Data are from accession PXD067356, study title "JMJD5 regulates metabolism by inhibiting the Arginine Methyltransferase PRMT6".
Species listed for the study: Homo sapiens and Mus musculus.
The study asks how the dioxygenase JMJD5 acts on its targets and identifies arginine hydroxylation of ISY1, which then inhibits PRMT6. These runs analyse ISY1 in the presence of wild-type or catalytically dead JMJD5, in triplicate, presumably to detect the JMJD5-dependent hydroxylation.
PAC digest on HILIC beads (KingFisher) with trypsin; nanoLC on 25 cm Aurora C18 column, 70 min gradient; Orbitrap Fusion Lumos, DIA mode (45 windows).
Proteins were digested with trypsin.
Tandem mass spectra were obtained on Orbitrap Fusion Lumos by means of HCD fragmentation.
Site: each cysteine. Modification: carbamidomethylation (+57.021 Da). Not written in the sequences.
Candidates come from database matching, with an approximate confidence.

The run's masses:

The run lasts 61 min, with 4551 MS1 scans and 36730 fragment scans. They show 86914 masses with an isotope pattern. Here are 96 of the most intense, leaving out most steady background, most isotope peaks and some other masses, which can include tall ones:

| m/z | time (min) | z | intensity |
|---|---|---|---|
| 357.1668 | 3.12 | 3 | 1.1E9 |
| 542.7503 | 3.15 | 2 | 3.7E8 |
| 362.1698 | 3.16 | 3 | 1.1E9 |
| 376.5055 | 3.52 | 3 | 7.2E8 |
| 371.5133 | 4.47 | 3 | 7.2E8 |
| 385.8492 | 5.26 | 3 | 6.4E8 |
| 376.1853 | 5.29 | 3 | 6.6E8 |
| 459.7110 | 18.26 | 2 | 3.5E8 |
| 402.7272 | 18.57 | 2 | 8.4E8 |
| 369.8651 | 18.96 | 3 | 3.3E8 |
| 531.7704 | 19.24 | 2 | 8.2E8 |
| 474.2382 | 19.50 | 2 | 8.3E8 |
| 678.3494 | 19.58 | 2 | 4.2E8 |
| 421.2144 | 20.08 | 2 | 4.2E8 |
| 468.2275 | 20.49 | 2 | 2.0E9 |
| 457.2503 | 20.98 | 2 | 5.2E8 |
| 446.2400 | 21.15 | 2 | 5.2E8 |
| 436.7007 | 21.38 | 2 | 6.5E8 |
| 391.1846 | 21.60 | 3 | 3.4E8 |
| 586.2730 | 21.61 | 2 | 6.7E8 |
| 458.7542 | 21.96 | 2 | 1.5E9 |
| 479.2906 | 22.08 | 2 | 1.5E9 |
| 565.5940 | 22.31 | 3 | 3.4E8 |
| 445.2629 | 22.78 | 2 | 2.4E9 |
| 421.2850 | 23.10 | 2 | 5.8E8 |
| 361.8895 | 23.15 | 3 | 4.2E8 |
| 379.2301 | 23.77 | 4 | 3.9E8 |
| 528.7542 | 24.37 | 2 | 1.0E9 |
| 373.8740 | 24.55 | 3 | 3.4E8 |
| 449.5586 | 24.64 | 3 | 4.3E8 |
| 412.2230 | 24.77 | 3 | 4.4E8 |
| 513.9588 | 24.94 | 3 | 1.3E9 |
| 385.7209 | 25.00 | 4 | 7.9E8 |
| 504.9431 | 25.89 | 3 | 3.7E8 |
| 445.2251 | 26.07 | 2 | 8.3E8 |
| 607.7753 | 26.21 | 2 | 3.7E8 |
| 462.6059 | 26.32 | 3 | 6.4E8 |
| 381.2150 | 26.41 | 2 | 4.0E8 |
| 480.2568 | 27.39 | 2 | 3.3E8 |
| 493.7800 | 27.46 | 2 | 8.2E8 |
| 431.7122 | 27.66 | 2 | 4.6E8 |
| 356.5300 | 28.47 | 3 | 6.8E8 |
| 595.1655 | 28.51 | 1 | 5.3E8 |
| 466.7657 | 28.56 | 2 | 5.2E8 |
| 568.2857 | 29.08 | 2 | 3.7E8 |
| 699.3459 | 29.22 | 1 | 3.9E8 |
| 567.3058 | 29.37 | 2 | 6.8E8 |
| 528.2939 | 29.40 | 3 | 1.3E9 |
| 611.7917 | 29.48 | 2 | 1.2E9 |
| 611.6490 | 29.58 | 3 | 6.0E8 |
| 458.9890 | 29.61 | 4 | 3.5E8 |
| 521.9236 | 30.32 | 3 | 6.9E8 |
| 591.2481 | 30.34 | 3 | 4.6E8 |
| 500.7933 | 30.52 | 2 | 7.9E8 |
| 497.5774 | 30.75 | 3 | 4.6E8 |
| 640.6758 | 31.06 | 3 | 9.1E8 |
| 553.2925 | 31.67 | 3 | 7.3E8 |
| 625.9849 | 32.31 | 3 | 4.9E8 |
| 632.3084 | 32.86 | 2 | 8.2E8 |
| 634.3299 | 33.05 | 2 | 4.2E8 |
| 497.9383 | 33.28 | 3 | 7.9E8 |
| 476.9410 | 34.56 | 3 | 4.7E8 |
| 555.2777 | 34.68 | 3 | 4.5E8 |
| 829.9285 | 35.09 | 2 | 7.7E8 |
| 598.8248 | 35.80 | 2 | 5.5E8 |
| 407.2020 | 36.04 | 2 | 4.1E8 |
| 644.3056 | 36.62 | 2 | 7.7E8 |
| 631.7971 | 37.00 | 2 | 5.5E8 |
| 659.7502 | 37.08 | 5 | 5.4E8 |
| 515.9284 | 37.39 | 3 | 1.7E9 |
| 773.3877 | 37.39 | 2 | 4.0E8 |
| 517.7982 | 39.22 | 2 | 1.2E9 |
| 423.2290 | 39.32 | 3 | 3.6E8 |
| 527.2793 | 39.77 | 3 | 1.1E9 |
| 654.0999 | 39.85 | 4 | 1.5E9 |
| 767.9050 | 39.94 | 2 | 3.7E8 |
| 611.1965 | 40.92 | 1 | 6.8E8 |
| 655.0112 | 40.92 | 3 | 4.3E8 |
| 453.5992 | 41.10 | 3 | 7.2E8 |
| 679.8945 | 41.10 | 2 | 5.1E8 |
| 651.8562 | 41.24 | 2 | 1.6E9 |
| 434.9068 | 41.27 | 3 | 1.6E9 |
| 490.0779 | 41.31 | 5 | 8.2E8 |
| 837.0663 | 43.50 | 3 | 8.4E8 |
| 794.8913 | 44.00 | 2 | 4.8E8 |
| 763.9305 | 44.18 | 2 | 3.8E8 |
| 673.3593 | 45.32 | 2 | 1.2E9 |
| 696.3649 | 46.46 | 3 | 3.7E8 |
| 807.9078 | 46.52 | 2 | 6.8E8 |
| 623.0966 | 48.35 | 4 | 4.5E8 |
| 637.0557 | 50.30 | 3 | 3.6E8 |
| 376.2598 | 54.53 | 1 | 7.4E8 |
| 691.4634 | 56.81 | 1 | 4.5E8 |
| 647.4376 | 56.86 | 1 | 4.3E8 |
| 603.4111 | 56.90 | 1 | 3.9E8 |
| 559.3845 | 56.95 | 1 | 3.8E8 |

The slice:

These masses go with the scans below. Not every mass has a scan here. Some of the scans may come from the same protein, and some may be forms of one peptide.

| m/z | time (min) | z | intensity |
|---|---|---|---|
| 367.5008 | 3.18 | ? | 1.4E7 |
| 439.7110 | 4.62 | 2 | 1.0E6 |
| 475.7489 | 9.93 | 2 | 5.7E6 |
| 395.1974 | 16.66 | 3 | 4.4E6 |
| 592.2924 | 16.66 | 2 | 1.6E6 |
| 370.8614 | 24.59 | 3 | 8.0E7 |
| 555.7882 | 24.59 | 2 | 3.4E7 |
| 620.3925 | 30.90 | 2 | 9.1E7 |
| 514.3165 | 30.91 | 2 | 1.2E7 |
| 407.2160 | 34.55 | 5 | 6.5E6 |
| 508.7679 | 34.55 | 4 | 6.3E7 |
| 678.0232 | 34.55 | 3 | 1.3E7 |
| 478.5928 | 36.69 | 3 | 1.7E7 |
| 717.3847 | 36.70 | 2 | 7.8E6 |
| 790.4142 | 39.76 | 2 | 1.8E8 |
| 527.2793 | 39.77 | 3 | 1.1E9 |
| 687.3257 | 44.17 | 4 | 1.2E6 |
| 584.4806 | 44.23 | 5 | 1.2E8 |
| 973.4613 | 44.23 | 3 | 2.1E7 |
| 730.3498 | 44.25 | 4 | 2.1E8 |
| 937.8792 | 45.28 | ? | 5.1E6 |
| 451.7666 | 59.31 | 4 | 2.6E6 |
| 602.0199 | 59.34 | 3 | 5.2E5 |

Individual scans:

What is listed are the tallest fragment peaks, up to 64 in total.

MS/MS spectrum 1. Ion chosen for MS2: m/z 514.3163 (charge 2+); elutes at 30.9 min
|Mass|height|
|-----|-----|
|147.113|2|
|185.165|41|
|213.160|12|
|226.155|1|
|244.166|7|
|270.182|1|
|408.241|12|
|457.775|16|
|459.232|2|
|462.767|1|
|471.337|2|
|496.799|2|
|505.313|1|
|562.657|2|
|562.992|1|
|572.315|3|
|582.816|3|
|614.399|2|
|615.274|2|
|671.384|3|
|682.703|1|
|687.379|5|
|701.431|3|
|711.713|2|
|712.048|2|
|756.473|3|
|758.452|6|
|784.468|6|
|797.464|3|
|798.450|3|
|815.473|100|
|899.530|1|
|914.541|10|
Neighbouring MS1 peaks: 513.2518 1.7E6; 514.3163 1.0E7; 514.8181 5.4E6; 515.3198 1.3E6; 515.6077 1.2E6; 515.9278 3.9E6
Rank 1: LVGGSTRIPK
Probability: 0.99
Labelled peaks: 147.11 = y1, 185.17 = a2, 213.16 = b2, 226.16 = y2-H2O, 244.17 = y2, 270.18 = b3, 408.24 = y8 2+, 457.78 = y9 2+, 505.31 = parent-H2O 2+, 614.40 = y5, 671.38 = b7, 701.43 = y6, 756.47 = a8, 758.45 = y7, 784.47 = b8, 797.46 = y8-H2O, 798.45 = y8-NH3, 815.47 = y8, 914.54 = y9

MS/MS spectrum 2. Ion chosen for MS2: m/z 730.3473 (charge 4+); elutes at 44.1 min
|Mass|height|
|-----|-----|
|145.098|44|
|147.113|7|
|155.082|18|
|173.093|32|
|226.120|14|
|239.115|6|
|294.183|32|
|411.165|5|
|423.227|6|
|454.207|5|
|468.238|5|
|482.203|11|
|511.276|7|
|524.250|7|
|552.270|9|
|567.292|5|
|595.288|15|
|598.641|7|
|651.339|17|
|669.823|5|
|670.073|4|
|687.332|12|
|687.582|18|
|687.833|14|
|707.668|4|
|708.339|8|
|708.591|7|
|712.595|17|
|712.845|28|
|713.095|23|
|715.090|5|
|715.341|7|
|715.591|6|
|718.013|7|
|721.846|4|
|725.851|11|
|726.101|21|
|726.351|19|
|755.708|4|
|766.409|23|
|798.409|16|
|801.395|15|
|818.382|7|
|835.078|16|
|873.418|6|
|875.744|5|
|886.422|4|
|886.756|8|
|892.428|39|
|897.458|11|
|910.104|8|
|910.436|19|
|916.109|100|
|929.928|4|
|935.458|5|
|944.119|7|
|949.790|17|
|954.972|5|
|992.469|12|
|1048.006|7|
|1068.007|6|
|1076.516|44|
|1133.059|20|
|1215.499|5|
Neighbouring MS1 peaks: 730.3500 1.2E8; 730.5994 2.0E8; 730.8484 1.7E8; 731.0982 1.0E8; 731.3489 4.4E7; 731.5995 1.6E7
Rank 1: ATAGDTHLGGEDFDNRLVNHFVEEFK
Probability: 0.99
Labelled peaks: 145.10 = a2, 147.11 = y1, 155.08 = b2-H2O, 173.09 = b2, 226.12 = b3-H2O, 239.12 = TH internal, 294.18 = y2, 411.17 = GDTH internal, 423.23 = y3, 468.24 = y7 2+, 511.28 = y12 3+, 552.27 = y4, 598.64 = y14 3+, 651.34 = y5, 687.33 = y24 4+, 687.58 = y24 4+ 13C, 687.83 = y24 4+ 13C2, 707.67 = b20 3+, 712.60 = y25 4+, 712.85 = y25 4+ 13C, 713.10 = y25 4+ 13C2, 718.01 = y18 3+, 725.85 = parent-H2O 4+, 726.10 = parent-NH3 4+, 726.35 = parent-NH3 4+ 13C, 755.71 = y19 3+, 766.41 = y12 2+, 798.41 = y6, 801.40 = y20 3+, 835.08 = y21 3+, 873.42 = y22 3+, 875.74 = b24 3+, 892.43 = y23 3+, 897.46 = y14 2+, 916.11 = y24 3+, 949.79 = y25 3+, 954.97 = y15 2+, 992.47 = b19 2+, 1048.01 = y17 2+, 1068.01 = y18-NH3 2+, 1076.52 = y18 2+, 1133.06 = y19 2+

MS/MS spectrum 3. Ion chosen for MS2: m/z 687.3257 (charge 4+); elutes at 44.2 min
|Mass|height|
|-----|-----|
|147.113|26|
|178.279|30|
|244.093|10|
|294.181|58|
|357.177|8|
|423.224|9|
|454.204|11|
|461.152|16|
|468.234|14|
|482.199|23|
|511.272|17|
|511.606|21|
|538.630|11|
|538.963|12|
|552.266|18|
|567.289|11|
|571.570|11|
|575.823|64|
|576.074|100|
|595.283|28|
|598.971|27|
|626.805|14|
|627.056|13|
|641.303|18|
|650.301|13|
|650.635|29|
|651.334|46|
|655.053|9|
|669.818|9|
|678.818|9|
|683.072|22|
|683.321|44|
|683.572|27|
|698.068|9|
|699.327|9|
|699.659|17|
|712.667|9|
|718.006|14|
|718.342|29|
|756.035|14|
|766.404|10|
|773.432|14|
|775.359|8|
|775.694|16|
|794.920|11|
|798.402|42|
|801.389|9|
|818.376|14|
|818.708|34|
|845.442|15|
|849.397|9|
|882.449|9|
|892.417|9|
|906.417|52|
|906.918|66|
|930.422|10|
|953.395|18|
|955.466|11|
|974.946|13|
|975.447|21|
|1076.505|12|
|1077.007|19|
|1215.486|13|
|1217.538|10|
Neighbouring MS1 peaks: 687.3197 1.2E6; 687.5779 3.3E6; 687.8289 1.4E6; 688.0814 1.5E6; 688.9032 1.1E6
Against scan 2, the neutral mass is about 172.09 Da lighter. Shared peaks include scan 2's y6, y7 2+, y12 2+, y12 3+, y18 2+, y18 3+, y20 3+ and y23 3+. Moved by the same mass, divided by the ion's charge: that scan's b19 2+ to 906.42 (b17 2+ here), b20 3+ to 650.30 (b18 3+ here), b24 3+ to 818.38 (b22 3+ here).
Rank 1: AGDTHLGGEDFDNRLVNHFVEEFK
Probability: 0.99
Labelled peaks: 147.11 = y1, 244.09 = b3, 294.18 = y2, 357.18 = LGGE internal, 423.22 = y3, 454.20 = a5, 468.23 = y7 2+, 482.20 = b5, 511.27 = y12 3+, 511.61 = y12 3+ 13C, 552.27 = y4, 567.29 = a6, 595.28 = b6, 650.30 = b18 3+, 650.64 = b18 3+ 13C, 651.33 = y5, 683.07 = parent-NH3 4+, 683.32 = parent-NH3 4+ 13C, 683.57 = parent-NH3 4+ 13C2, 699.33 = b19 3+, 699.66 = b19 3+ 13C, 718.01 = y18 3+, 718.34 = y18 3+ 13C, 766.40 = y12 2+, 775.36 = b21 3+, 775.69 = b21 3+ 13C, 798.40 = y6, 801.39 = y20 3+, 818.38 = b22 3+, 818.71 = b22 3+ 13C, 849.40 = b16 2+, 892.42 = y23 3+, 906.42 = b17 2+, 906.92 = b17 2+ 13C, 953.40 = b10, 974.95 = b18 2+, 975.45 = b18 2+ 13C, 1076.51 = y18 2+, 1077.01 = y18 2+ 13C, 1215.49 = b12

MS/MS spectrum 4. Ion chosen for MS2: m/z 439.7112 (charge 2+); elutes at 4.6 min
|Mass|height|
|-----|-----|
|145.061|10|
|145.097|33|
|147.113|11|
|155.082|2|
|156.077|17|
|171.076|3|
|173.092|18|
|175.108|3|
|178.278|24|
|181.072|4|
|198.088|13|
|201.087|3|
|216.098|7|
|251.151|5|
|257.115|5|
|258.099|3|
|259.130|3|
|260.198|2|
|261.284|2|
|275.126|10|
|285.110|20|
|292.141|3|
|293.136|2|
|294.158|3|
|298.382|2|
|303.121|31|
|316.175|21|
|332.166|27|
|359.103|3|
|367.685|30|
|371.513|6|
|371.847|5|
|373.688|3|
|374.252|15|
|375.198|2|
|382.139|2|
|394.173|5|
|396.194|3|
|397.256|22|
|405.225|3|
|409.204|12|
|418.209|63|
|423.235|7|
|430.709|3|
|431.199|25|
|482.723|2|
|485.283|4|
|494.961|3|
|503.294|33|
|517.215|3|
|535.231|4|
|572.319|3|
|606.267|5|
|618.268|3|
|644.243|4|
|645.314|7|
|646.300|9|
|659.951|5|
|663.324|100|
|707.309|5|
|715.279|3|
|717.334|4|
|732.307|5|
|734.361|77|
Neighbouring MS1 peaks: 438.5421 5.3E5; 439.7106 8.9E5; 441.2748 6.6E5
Rank 1: [Carbamyl]-TACERAK
Probability: 0.80
Labelled peaks: 145.06 = b1, 147.11 = y1, 198.09 = b2-H2O, 216.10 = b2, 332.17 = y5 2+, 367.69 = y6 2+, 374.25 = y3, 430.71 = parent-H2O 2+, 431.20 = parent-NH3 2+, 485.28 = y4-H2O, 503.29 = y4, 517.22 = ACER internal, 644.24 = b5-NH3, 645.31 = y5-H2O, 646.30 = y5-NH3, 663.32 = y5, 715.28 = b6-NH3, 717.33 = y6-NH3, 732.31 = b6, 734.36 = y6

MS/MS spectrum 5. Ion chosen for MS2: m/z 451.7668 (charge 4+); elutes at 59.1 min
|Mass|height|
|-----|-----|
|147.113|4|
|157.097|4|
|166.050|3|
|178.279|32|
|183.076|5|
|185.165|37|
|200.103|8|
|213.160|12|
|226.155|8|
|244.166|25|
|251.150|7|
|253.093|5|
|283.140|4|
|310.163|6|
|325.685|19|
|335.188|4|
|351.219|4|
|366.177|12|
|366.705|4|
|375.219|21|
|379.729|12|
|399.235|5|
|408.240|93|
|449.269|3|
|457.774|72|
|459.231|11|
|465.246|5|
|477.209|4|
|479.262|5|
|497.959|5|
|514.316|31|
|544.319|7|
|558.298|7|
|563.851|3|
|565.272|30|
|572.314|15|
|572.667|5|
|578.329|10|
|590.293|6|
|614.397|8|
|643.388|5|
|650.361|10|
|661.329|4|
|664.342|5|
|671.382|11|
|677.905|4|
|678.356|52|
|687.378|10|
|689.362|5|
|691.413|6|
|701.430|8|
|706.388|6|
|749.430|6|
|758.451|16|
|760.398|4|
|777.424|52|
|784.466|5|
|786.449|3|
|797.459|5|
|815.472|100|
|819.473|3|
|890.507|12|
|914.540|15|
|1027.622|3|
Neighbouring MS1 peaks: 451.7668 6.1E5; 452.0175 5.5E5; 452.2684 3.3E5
Compared with scan 1, this peptide measures about 776.42 Da heavier. Recurring here: scan 1's y2, y5, y6, y7, y8, y8 2+, y9 and y9 2+.
Rank 1: AQIHDLVLVGGSTRIPK
Probability: 0.99
Labelled peaks: 147.11 = y1, 157.10 = VG internal, 183.08 = b2-NH3, 185.17 = LV-CO internal, 200.10 = b2, 213.16 = LV internal, 226.16 = y2-H2O, 244.17 = y2, 251.15 = IH internal, 253.09 = HD internal, 283.14 = b5 2+, 351.22 = y6 2+, 366.18 = IHD internal, 379.73 = y7 2+, 399.24 = y8-H2O 2+, 408.24 = y8 2+, 457.77 = y9 2+, 465.25 = HDLV internal, 479.26 = IHDL internal, 497.96 = y14 3+, 514.32 = y10 2+, 563.85 = y11 2+, 565.27 = b5, 614.40 = y5, 650.36 = a6, 661.33 = b6-NH3, 677.91 = y13 2+, 678.36 = b6, 701.43 = y6, 749.43 = a7, 758.45 = y7, 760.40 = b7-NH3, 777.42 = b7, 797.46 = y8-H2O, 815.47 = y8, 890.51 = b8, 914.54 = y9, 1027.62 = y10

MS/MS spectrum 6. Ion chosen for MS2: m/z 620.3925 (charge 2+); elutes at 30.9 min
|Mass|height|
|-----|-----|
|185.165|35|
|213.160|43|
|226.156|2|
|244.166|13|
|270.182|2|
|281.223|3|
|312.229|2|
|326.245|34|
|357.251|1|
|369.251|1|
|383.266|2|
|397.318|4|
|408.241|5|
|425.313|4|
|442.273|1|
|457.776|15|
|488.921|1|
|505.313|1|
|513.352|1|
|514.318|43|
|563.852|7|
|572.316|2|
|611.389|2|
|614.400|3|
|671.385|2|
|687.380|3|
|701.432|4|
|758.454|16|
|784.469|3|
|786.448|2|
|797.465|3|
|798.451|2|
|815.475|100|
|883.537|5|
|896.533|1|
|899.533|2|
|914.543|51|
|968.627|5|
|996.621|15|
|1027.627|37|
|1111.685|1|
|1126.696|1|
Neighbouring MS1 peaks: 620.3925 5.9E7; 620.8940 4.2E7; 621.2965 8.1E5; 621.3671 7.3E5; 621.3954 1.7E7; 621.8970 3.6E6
Rank 1: IVLVGGSTRIPK
Probability: 0.50
Also possible: LVLVGGSTRIPK, 0.50
The sequence fits with Ile and with Leu.
Labelled peaks under the best match: 185.17 = a2, 213.16 = b2, 226.16 = y2-H2O, 244.17 = y2, 270.18 = LVG internal, 312.23 = VLV internal, 326.25 = b3, 357.25 = y3, 369.25 = VLVG internal, 397.32 = a4, 408.24 = y8 2+, 425.31 = b4, 442.27 = b9 2+, 457.78 = y9 2+, 505.31 = y10-H2O 2+, 513.35 = y4, 514.32 = y10 2+, 563.85 = y11 2+, 611.39 = parent-H2O 2+, 614.40 = y5, 701.43 = y6, 758.45 = y7, 797.47 = y8-H2O, 798.45 = y8-NH3, 815.48 = y8, 883.54 = b9, 896.53 = y9-H2O, 914.54 = y9, 968.63 = a10, 996.62 = b10, 1027.63 = y10, 1126.70 = y11

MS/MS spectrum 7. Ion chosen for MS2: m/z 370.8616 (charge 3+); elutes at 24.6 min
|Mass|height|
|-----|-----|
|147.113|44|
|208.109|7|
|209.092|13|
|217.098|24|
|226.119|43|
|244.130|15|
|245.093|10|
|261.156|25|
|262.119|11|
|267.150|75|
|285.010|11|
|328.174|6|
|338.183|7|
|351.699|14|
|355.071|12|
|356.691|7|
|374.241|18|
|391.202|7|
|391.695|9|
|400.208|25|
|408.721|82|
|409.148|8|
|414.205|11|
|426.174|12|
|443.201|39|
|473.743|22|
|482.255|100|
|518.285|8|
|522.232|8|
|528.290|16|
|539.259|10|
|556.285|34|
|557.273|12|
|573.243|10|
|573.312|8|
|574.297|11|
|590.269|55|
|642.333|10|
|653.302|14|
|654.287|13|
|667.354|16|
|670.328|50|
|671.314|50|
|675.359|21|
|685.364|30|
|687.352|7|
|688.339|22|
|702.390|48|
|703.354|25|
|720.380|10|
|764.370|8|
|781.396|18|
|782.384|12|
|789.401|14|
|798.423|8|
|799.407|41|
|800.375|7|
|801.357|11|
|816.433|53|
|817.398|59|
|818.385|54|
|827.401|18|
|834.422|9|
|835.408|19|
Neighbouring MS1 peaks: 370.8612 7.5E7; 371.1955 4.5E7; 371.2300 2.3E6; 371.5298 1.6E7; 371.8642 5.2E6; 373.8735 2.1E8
Rank 1: FFNGRDLNK
Probability: 0.99
Labelled peaks: 147.11 = y1, 244.13 = y2-NH3, 261.16 = y2, 262.12 = FN internal, 267.15 = a2, 328.17 = NGR internal, 351.70 = y6 2+, 374.24 = y3, 400.21 = y7-NH3 2+, 408.72 = y7 2+, 443.20 = NGRD internal, 473.74 = y8-NH3 2+, 482.26 = y8 2+, 685.36 = y6-NH3, 702.39 = y6, 798.42 = y7-H2O, 799.41 = y7-NH3, 816.43 = y7

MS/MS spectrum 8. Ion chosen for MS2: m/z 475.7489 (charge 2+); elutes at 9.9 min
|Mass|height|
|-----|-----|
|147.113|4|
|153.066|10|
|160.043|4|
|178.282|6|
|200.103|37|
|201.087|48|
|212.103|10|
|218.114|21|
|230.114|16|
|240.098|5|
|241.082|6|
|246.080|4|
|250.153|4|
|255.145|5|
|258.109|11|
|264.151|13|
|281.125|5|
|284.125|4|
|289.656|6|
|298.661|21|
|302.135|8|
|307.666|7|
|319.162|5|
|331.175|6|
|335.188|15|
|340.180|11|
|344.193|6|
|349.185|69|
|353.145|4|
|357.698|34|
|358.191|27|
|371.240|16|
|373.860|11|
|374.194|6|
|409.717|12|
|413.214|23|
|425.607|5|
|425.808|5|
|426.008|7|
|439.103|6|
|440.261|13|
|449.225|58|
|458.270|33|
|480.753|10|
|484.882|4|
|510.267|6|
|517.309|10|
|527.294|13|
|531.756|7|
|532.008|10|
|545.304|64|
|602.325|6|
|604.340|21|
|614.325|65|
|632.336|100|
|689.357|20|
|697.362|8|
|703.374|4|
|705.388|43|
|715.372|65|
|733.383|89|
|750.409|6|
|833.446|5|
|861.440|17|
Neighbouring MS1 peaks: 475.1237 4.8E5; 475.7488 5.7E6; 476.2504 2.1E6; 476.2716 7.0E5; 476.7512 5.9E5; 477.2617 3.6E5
Rank 1: RTLSSSTQA
Probability: 0.99
Labelled peaks: 200.10 = y2-H2O, 201.09 = y2-NH3, 212.10 = TQ-H2O internal, 218.11 = y2, 230.11 = TQ internal, 264.15 = b5-H2O 2+, 302.14 = y3-NH3, 307.67 = b6-H2O 2+, 319.16 = y3, 358.19 = b7-H2O 2+, 371.24 = b3, 440.26 = b4-H2O, 458.27 = b4, 517.31 = a5, 527.29 = b5-H2O, 545.30 = b5, 604.34 = a6, 614.33 = b6-H2O, 632.34 = b6, 705.39 = a7, 715.37 = b7-H2O, 733.38 = b7, 833.45 = a8, 861.44 = b8

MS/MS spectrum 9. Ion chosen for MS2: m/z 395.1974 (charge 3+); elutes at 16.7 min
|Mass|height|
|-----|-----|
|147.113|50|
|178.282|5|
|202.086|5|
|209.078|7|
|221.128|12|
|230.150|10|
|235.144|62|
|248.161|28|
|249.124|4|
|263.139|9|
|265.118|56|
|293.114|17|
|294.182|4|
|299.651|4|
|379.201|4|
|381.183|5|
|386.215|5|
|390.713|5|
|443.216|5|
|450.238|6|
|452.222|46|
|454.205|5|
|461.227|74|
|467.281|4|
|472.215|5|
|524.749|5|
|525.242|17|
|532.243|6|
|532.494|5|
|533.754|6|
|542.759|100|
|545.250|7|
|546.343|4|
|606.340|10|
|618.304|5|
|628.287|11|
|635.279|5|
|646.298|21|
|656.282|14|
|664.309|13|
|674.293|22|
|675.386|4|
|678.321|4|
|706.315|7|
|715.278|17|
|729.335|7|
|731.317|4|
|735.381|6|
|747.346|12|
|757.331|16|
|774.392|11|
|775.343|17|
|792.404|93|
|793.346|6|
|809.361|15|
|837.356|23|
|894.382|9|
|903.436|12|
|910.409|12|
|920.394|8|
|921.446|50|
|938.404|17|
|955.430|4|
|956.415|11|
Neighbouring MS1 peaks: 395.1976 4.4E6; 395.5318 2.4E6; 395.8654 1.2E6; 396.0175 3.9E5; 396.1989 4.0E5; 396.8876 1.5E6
Rank 1: VYEGERAMTK
Probability: 0.99
Labelled peaks: 147.11 = y1, 230.15 = y2-H2O, 235.14 = a2, 248.16 = y2, 263.14 = b2, 265.12 = YE-CO internal, 293.11 = YE internal, 379.20 = y3, 450.24 = y4, 452.22 = y8-H2O 2+, 461.23 = y8 2+, 472.22 = EGER internal, 533.75 = y9-H2O 2+, 542.76 = y9 2+, 606.34 = y5, 735.38 = y6, 774.39 = y7-H2O, 792.40 = y7, 903.44 = y8-H2O, 921.45 = y8

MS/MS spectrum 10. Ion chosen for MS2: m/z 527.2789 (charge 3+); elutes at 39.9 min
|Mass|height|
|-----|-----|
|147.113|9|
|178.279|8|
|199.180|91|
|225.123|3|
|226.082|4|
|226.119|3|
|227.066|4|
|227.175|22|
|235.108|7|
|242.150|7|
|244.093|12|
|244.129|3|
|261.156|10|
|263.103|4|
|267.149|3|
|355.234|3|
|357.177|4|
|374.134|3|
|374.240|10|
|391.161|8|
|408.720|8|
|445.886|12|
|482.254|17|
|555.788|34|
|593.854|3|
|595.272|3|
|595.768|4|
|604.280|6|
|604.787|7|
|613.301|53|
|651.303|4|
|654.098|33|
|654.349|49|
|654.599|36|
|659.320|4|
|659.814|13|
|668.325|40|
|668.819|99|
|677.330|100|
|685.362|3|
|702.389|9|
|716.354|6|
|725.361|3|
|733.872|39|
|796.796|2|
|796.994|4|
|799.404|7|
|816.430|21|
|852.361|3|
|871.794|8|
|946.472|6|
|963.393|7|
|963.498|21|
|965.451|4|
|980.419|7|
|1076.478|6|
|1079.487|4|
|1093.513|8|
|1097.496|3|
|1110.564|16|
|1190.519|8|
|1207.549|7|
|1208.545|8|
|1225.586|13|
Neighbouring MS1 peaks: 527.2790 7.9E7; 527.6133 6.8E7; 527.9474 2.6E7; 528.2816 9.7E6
Against scan 7, this peptide measures about 469.25 Da heavier. Recurring here: that scan's y1, y2, y3, y6, y7, y7 2+ and y8 2+.
Rank 1: LLQDFFNGRDLNK
Probability: 0.99
Labelled peaks: 147.11 = y1, 199.18 = a2, 227.18 = b2, 235.11 = DF-CO internal, 242.15 = LQ internal, 244.09 = QD internal, 244.13 = y2-NH3, 261.16 = y2, 263.10 = DF internal, 355.23 = b3, 357.18 = LQD internal, 374.24 = y3, 391.16 = QDF internal, 408.72 = y7 2+, 482.25 = y8 2+, 555.79 = y9 2+, 604.79 = y10-NH3 2+, 613.30 = y10 2+, 668.33 = y11-H2O 2+, 668.82 = y11-NH3 2+, 677.33 = y11 2+, 685.36 = y6-NH3, 702.39 = y6, 725.36 = y12-NH3 2+, 733.87 = y12 2+, 799.40 = y7-NH3, 816.43 = y7, 946.47 = y8-NH3, 963.50 = y8, 1110.56 = y9, 1225.59 = y10

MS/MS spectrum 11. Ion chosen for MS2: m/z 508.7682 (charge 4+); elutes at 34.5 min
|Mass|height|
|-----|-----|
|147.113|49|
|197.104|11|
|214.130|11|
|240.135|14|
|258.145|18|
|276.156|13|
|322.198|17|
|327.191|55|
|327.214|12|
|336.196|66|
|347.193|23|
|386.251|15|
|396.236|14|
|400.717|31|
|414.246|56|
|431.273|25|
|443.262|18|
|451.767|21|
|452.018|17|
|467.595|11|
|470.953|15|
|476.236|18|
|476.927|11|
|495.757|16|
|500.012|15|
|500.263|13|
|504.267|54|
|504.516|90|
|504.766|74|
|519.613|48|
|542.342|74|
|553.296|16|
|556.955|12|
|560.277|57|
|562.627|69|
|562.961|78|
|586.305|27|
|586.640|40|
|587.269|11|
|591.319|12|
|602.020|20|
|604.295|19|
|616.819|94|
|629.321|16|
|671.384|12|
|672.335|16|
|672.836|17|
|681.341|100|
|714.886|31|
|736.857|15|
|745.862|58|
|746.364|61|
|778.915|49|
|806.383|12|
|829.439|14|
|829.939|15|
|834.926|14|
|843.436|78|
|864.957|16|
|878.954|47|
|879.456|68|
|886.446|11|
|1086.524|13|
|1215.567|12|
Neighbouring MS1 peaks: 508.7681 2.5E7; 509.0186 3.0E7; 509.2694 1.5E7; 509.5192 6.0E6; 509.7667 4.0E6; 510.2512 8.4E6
Rank 1: GRLSKEEIERMVQEAEK
Probability: 0.99
Labelled peaks: 147.11 = y1, 197.10 = b2-NH3, 214.13 = b2, 258.15 = y2-H2O, 276.16 = y2, 327.19 = b6-H2O 2+, 327.21 = b3, 336.20 = b6 2+, 347.19 = y3, 386.25 = a4, 396.24 = b4-H2O, 400.72 = b7 2+, 414.25 = b4, 476.24 = y4, 476.93 = b12 3+, 495.76 = y8 2+, 504.27 = parent-H2O 4+, 504.52 = parent-NH3 4+, 504.77 = parent-NH3 4+ 13C, 519.61 = b13 3+, 542.34 = b5, 560.28 = y9 2+, 562.63 = b14 3+, 562.96 = b14 3+ 13C, 586.31 = b15 3+, 586.64 = b15 3+ 13C, 587.27 = y5-NH3, 591.32 = b10-NH3 2+, 604.30 = y5, 616.82 = y10 2+, 629.32 = b16 3+, 671.38 = b6, 672.34 = y11-H2O 2+, 672.84 = y11-H2O 2+ 13C, 681.34 = y11 2+, 714.89 = b12 2+, 736.86 = y12-H2O 2+, 745.86 = y12 2+, 746.36 = y12 2+ 13C, 778.92 = b13 2+, 834.93 = b14-NH3 2+, 843.44 = b14 2+, 878.95 = b15 2+, 879.46 = b15 2+ 13C

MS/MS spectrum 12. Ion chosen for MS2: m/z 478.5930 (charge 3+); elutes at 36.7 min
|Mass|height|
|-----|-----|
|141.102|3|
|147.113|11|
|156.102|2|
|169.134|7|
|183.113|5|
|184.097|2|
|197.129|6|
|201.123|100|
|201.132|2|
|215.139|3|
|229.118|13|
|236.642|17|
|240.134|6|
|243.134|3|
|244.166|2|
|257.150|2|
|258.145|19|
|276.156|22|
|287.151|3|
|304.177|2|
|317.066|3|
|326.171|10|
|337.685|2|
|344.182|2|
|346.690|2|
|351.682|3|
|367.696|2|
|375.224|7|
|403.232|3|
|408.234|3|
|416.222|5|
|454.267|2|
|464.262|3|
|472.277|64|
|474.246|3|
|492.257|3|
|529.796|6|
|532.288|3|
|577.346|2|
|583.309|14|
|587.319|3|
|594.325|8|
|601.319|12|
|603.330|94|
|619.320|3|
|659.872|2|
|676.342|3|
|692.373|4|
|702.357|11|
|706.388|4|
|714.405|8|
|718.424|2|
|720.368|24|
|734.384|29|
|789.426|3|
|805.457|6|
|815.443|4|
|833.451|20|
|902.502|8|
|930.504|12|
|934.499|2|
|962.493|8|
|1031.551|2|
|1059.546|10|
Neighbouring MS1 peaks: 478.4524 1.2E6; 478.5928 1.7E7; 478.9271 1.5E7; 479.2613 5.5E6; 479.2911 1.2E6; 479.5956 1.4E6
Rank 1: DLFRSTLEPVEK
Probability: 0.99
Labelled peaks: 147.11 = y1, 169.13 = PV-CO internal, 197.13 = PV internal, 201.12 = a2, 215.14 = TL internal, 229.12 = b2, 236.64 = y4 2+, 243.13 = LE internal, 258.15 = y2-H2O, 276.16 = y2, 304.18 = FR internal, 326.17 = EPV internal, 344.18 = TLE internal, 351.68 = b6-H2O 2+, 375.22 = y3, 454.27 = y4-H2O, 472.28 = y4, 492.26 = FRST internal, 529.80 = y9 2+, 532.29 = b4, 583.31 = y5-H2O, 594.33 = y10-H2O 2+, 601.32 = y5, 603.33 = y10 2+, 619.32 = b5, 659.87 = y11 2+, 692.37 = a6, 702.36 = b6-H2O, 714.41 = y6, 720.37 = b6, 805.46 = a7, 833.45 = b7, 934.50 = a8, 962.49 = b8, 1031.55 = a9, 1059.55 = b9

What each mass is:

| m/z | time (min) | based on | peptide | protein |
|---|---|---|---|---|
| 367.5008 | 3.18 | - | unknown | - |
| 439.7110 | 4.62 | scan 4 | [Carbamyl]-TACERAK (uncertain) | HSPA1A (or a close relative), if the peptide is right |
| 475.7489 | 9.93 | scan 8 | RTLSSSTQA | HSPA1A (or a close relative) |
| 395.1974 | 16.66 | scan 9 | VYEGERAMTK | HSPA1A (or a close relative) |
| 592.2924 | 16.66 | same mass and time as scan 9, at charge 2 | VYEGERAMTK | HSPA1A (or a close relative) |
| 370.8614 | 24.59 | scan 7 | FFNGRDLNK | HSPA1A (or a close relative) |
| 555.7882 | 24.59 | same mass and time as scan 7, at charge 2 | FFNGRDLNK | HSPA1A (or a close relative) |
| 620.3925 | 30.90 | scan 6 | IVLVGGSTRIPK (I or L uncertain) | HSPA1A (or a close relative) |
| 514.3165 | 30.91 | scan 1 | LVGGSTRIPK | HSPA1A (or a close relative) |
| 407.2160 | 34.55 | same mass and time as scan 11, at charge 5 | GRLSKEEIERMVQEAEK | HSPA1A |
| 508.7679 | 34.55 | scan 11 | GRLSKEEIERMVQEAEK | HSPA1A |
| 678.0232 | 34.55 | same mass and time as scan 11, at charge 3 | GRLSKEEIERMVQEAEK | HSPA1A |
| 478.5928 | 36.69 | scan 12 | DLFRSTLEPVEK | HSPA1A (or a close relative) |
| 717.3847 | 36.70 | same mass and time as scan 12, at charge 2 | DLFRSTLEPVEK | HSPA1A (or a close relative) |
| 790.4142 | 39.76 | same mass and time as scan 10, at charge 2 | LLQDFFNGRDLNK | HSPA1A (or a close relative) |
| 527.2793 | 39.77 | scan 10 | LLQDFFNGRDLNK | HSPA1A (or a close relative) |
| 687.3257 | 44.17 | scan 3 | AGDTHLGGEDFDNRLVNHFVEEFK | HSPA1A |
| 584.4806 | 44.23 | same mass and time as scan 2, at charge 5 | ATAGDTHLGGEDFDNRLVNHFVEEFK | HSPA1A |
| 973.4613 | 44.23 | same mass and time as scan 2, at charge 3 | ATAGDTHLGGEDFDNRLVNHFVEEFK | HSPA1A |
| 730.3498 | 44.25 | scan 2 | ATAGDTHLGGEDFDNRLVNHFVEEFK | HSPA1A |
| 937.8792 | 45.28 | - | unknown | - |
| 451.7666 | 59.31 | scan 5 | AQIHDLVLVGGSTRIPK | HSPA1A (or a close relative) |
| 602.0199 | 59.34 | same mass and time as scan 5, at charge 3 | AQIHDLVLVGGSTRIPK | HSPA1A (or a close relative) |

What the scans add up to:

- Scans 1, 2, 3, 5, 6, 7, 8, 9, 10, 11 and 12: 11 peptides of Heat shock 70 kDa protein 1A (HSPA1A, P0DMV8). These scans cover residues 221-246, 272-280, 308-319, 329-345, 349-361, 442-451 and 508-524 of its 641 residues. 8 of the peptides could also come from a close relative. Scan 4 may belong here too.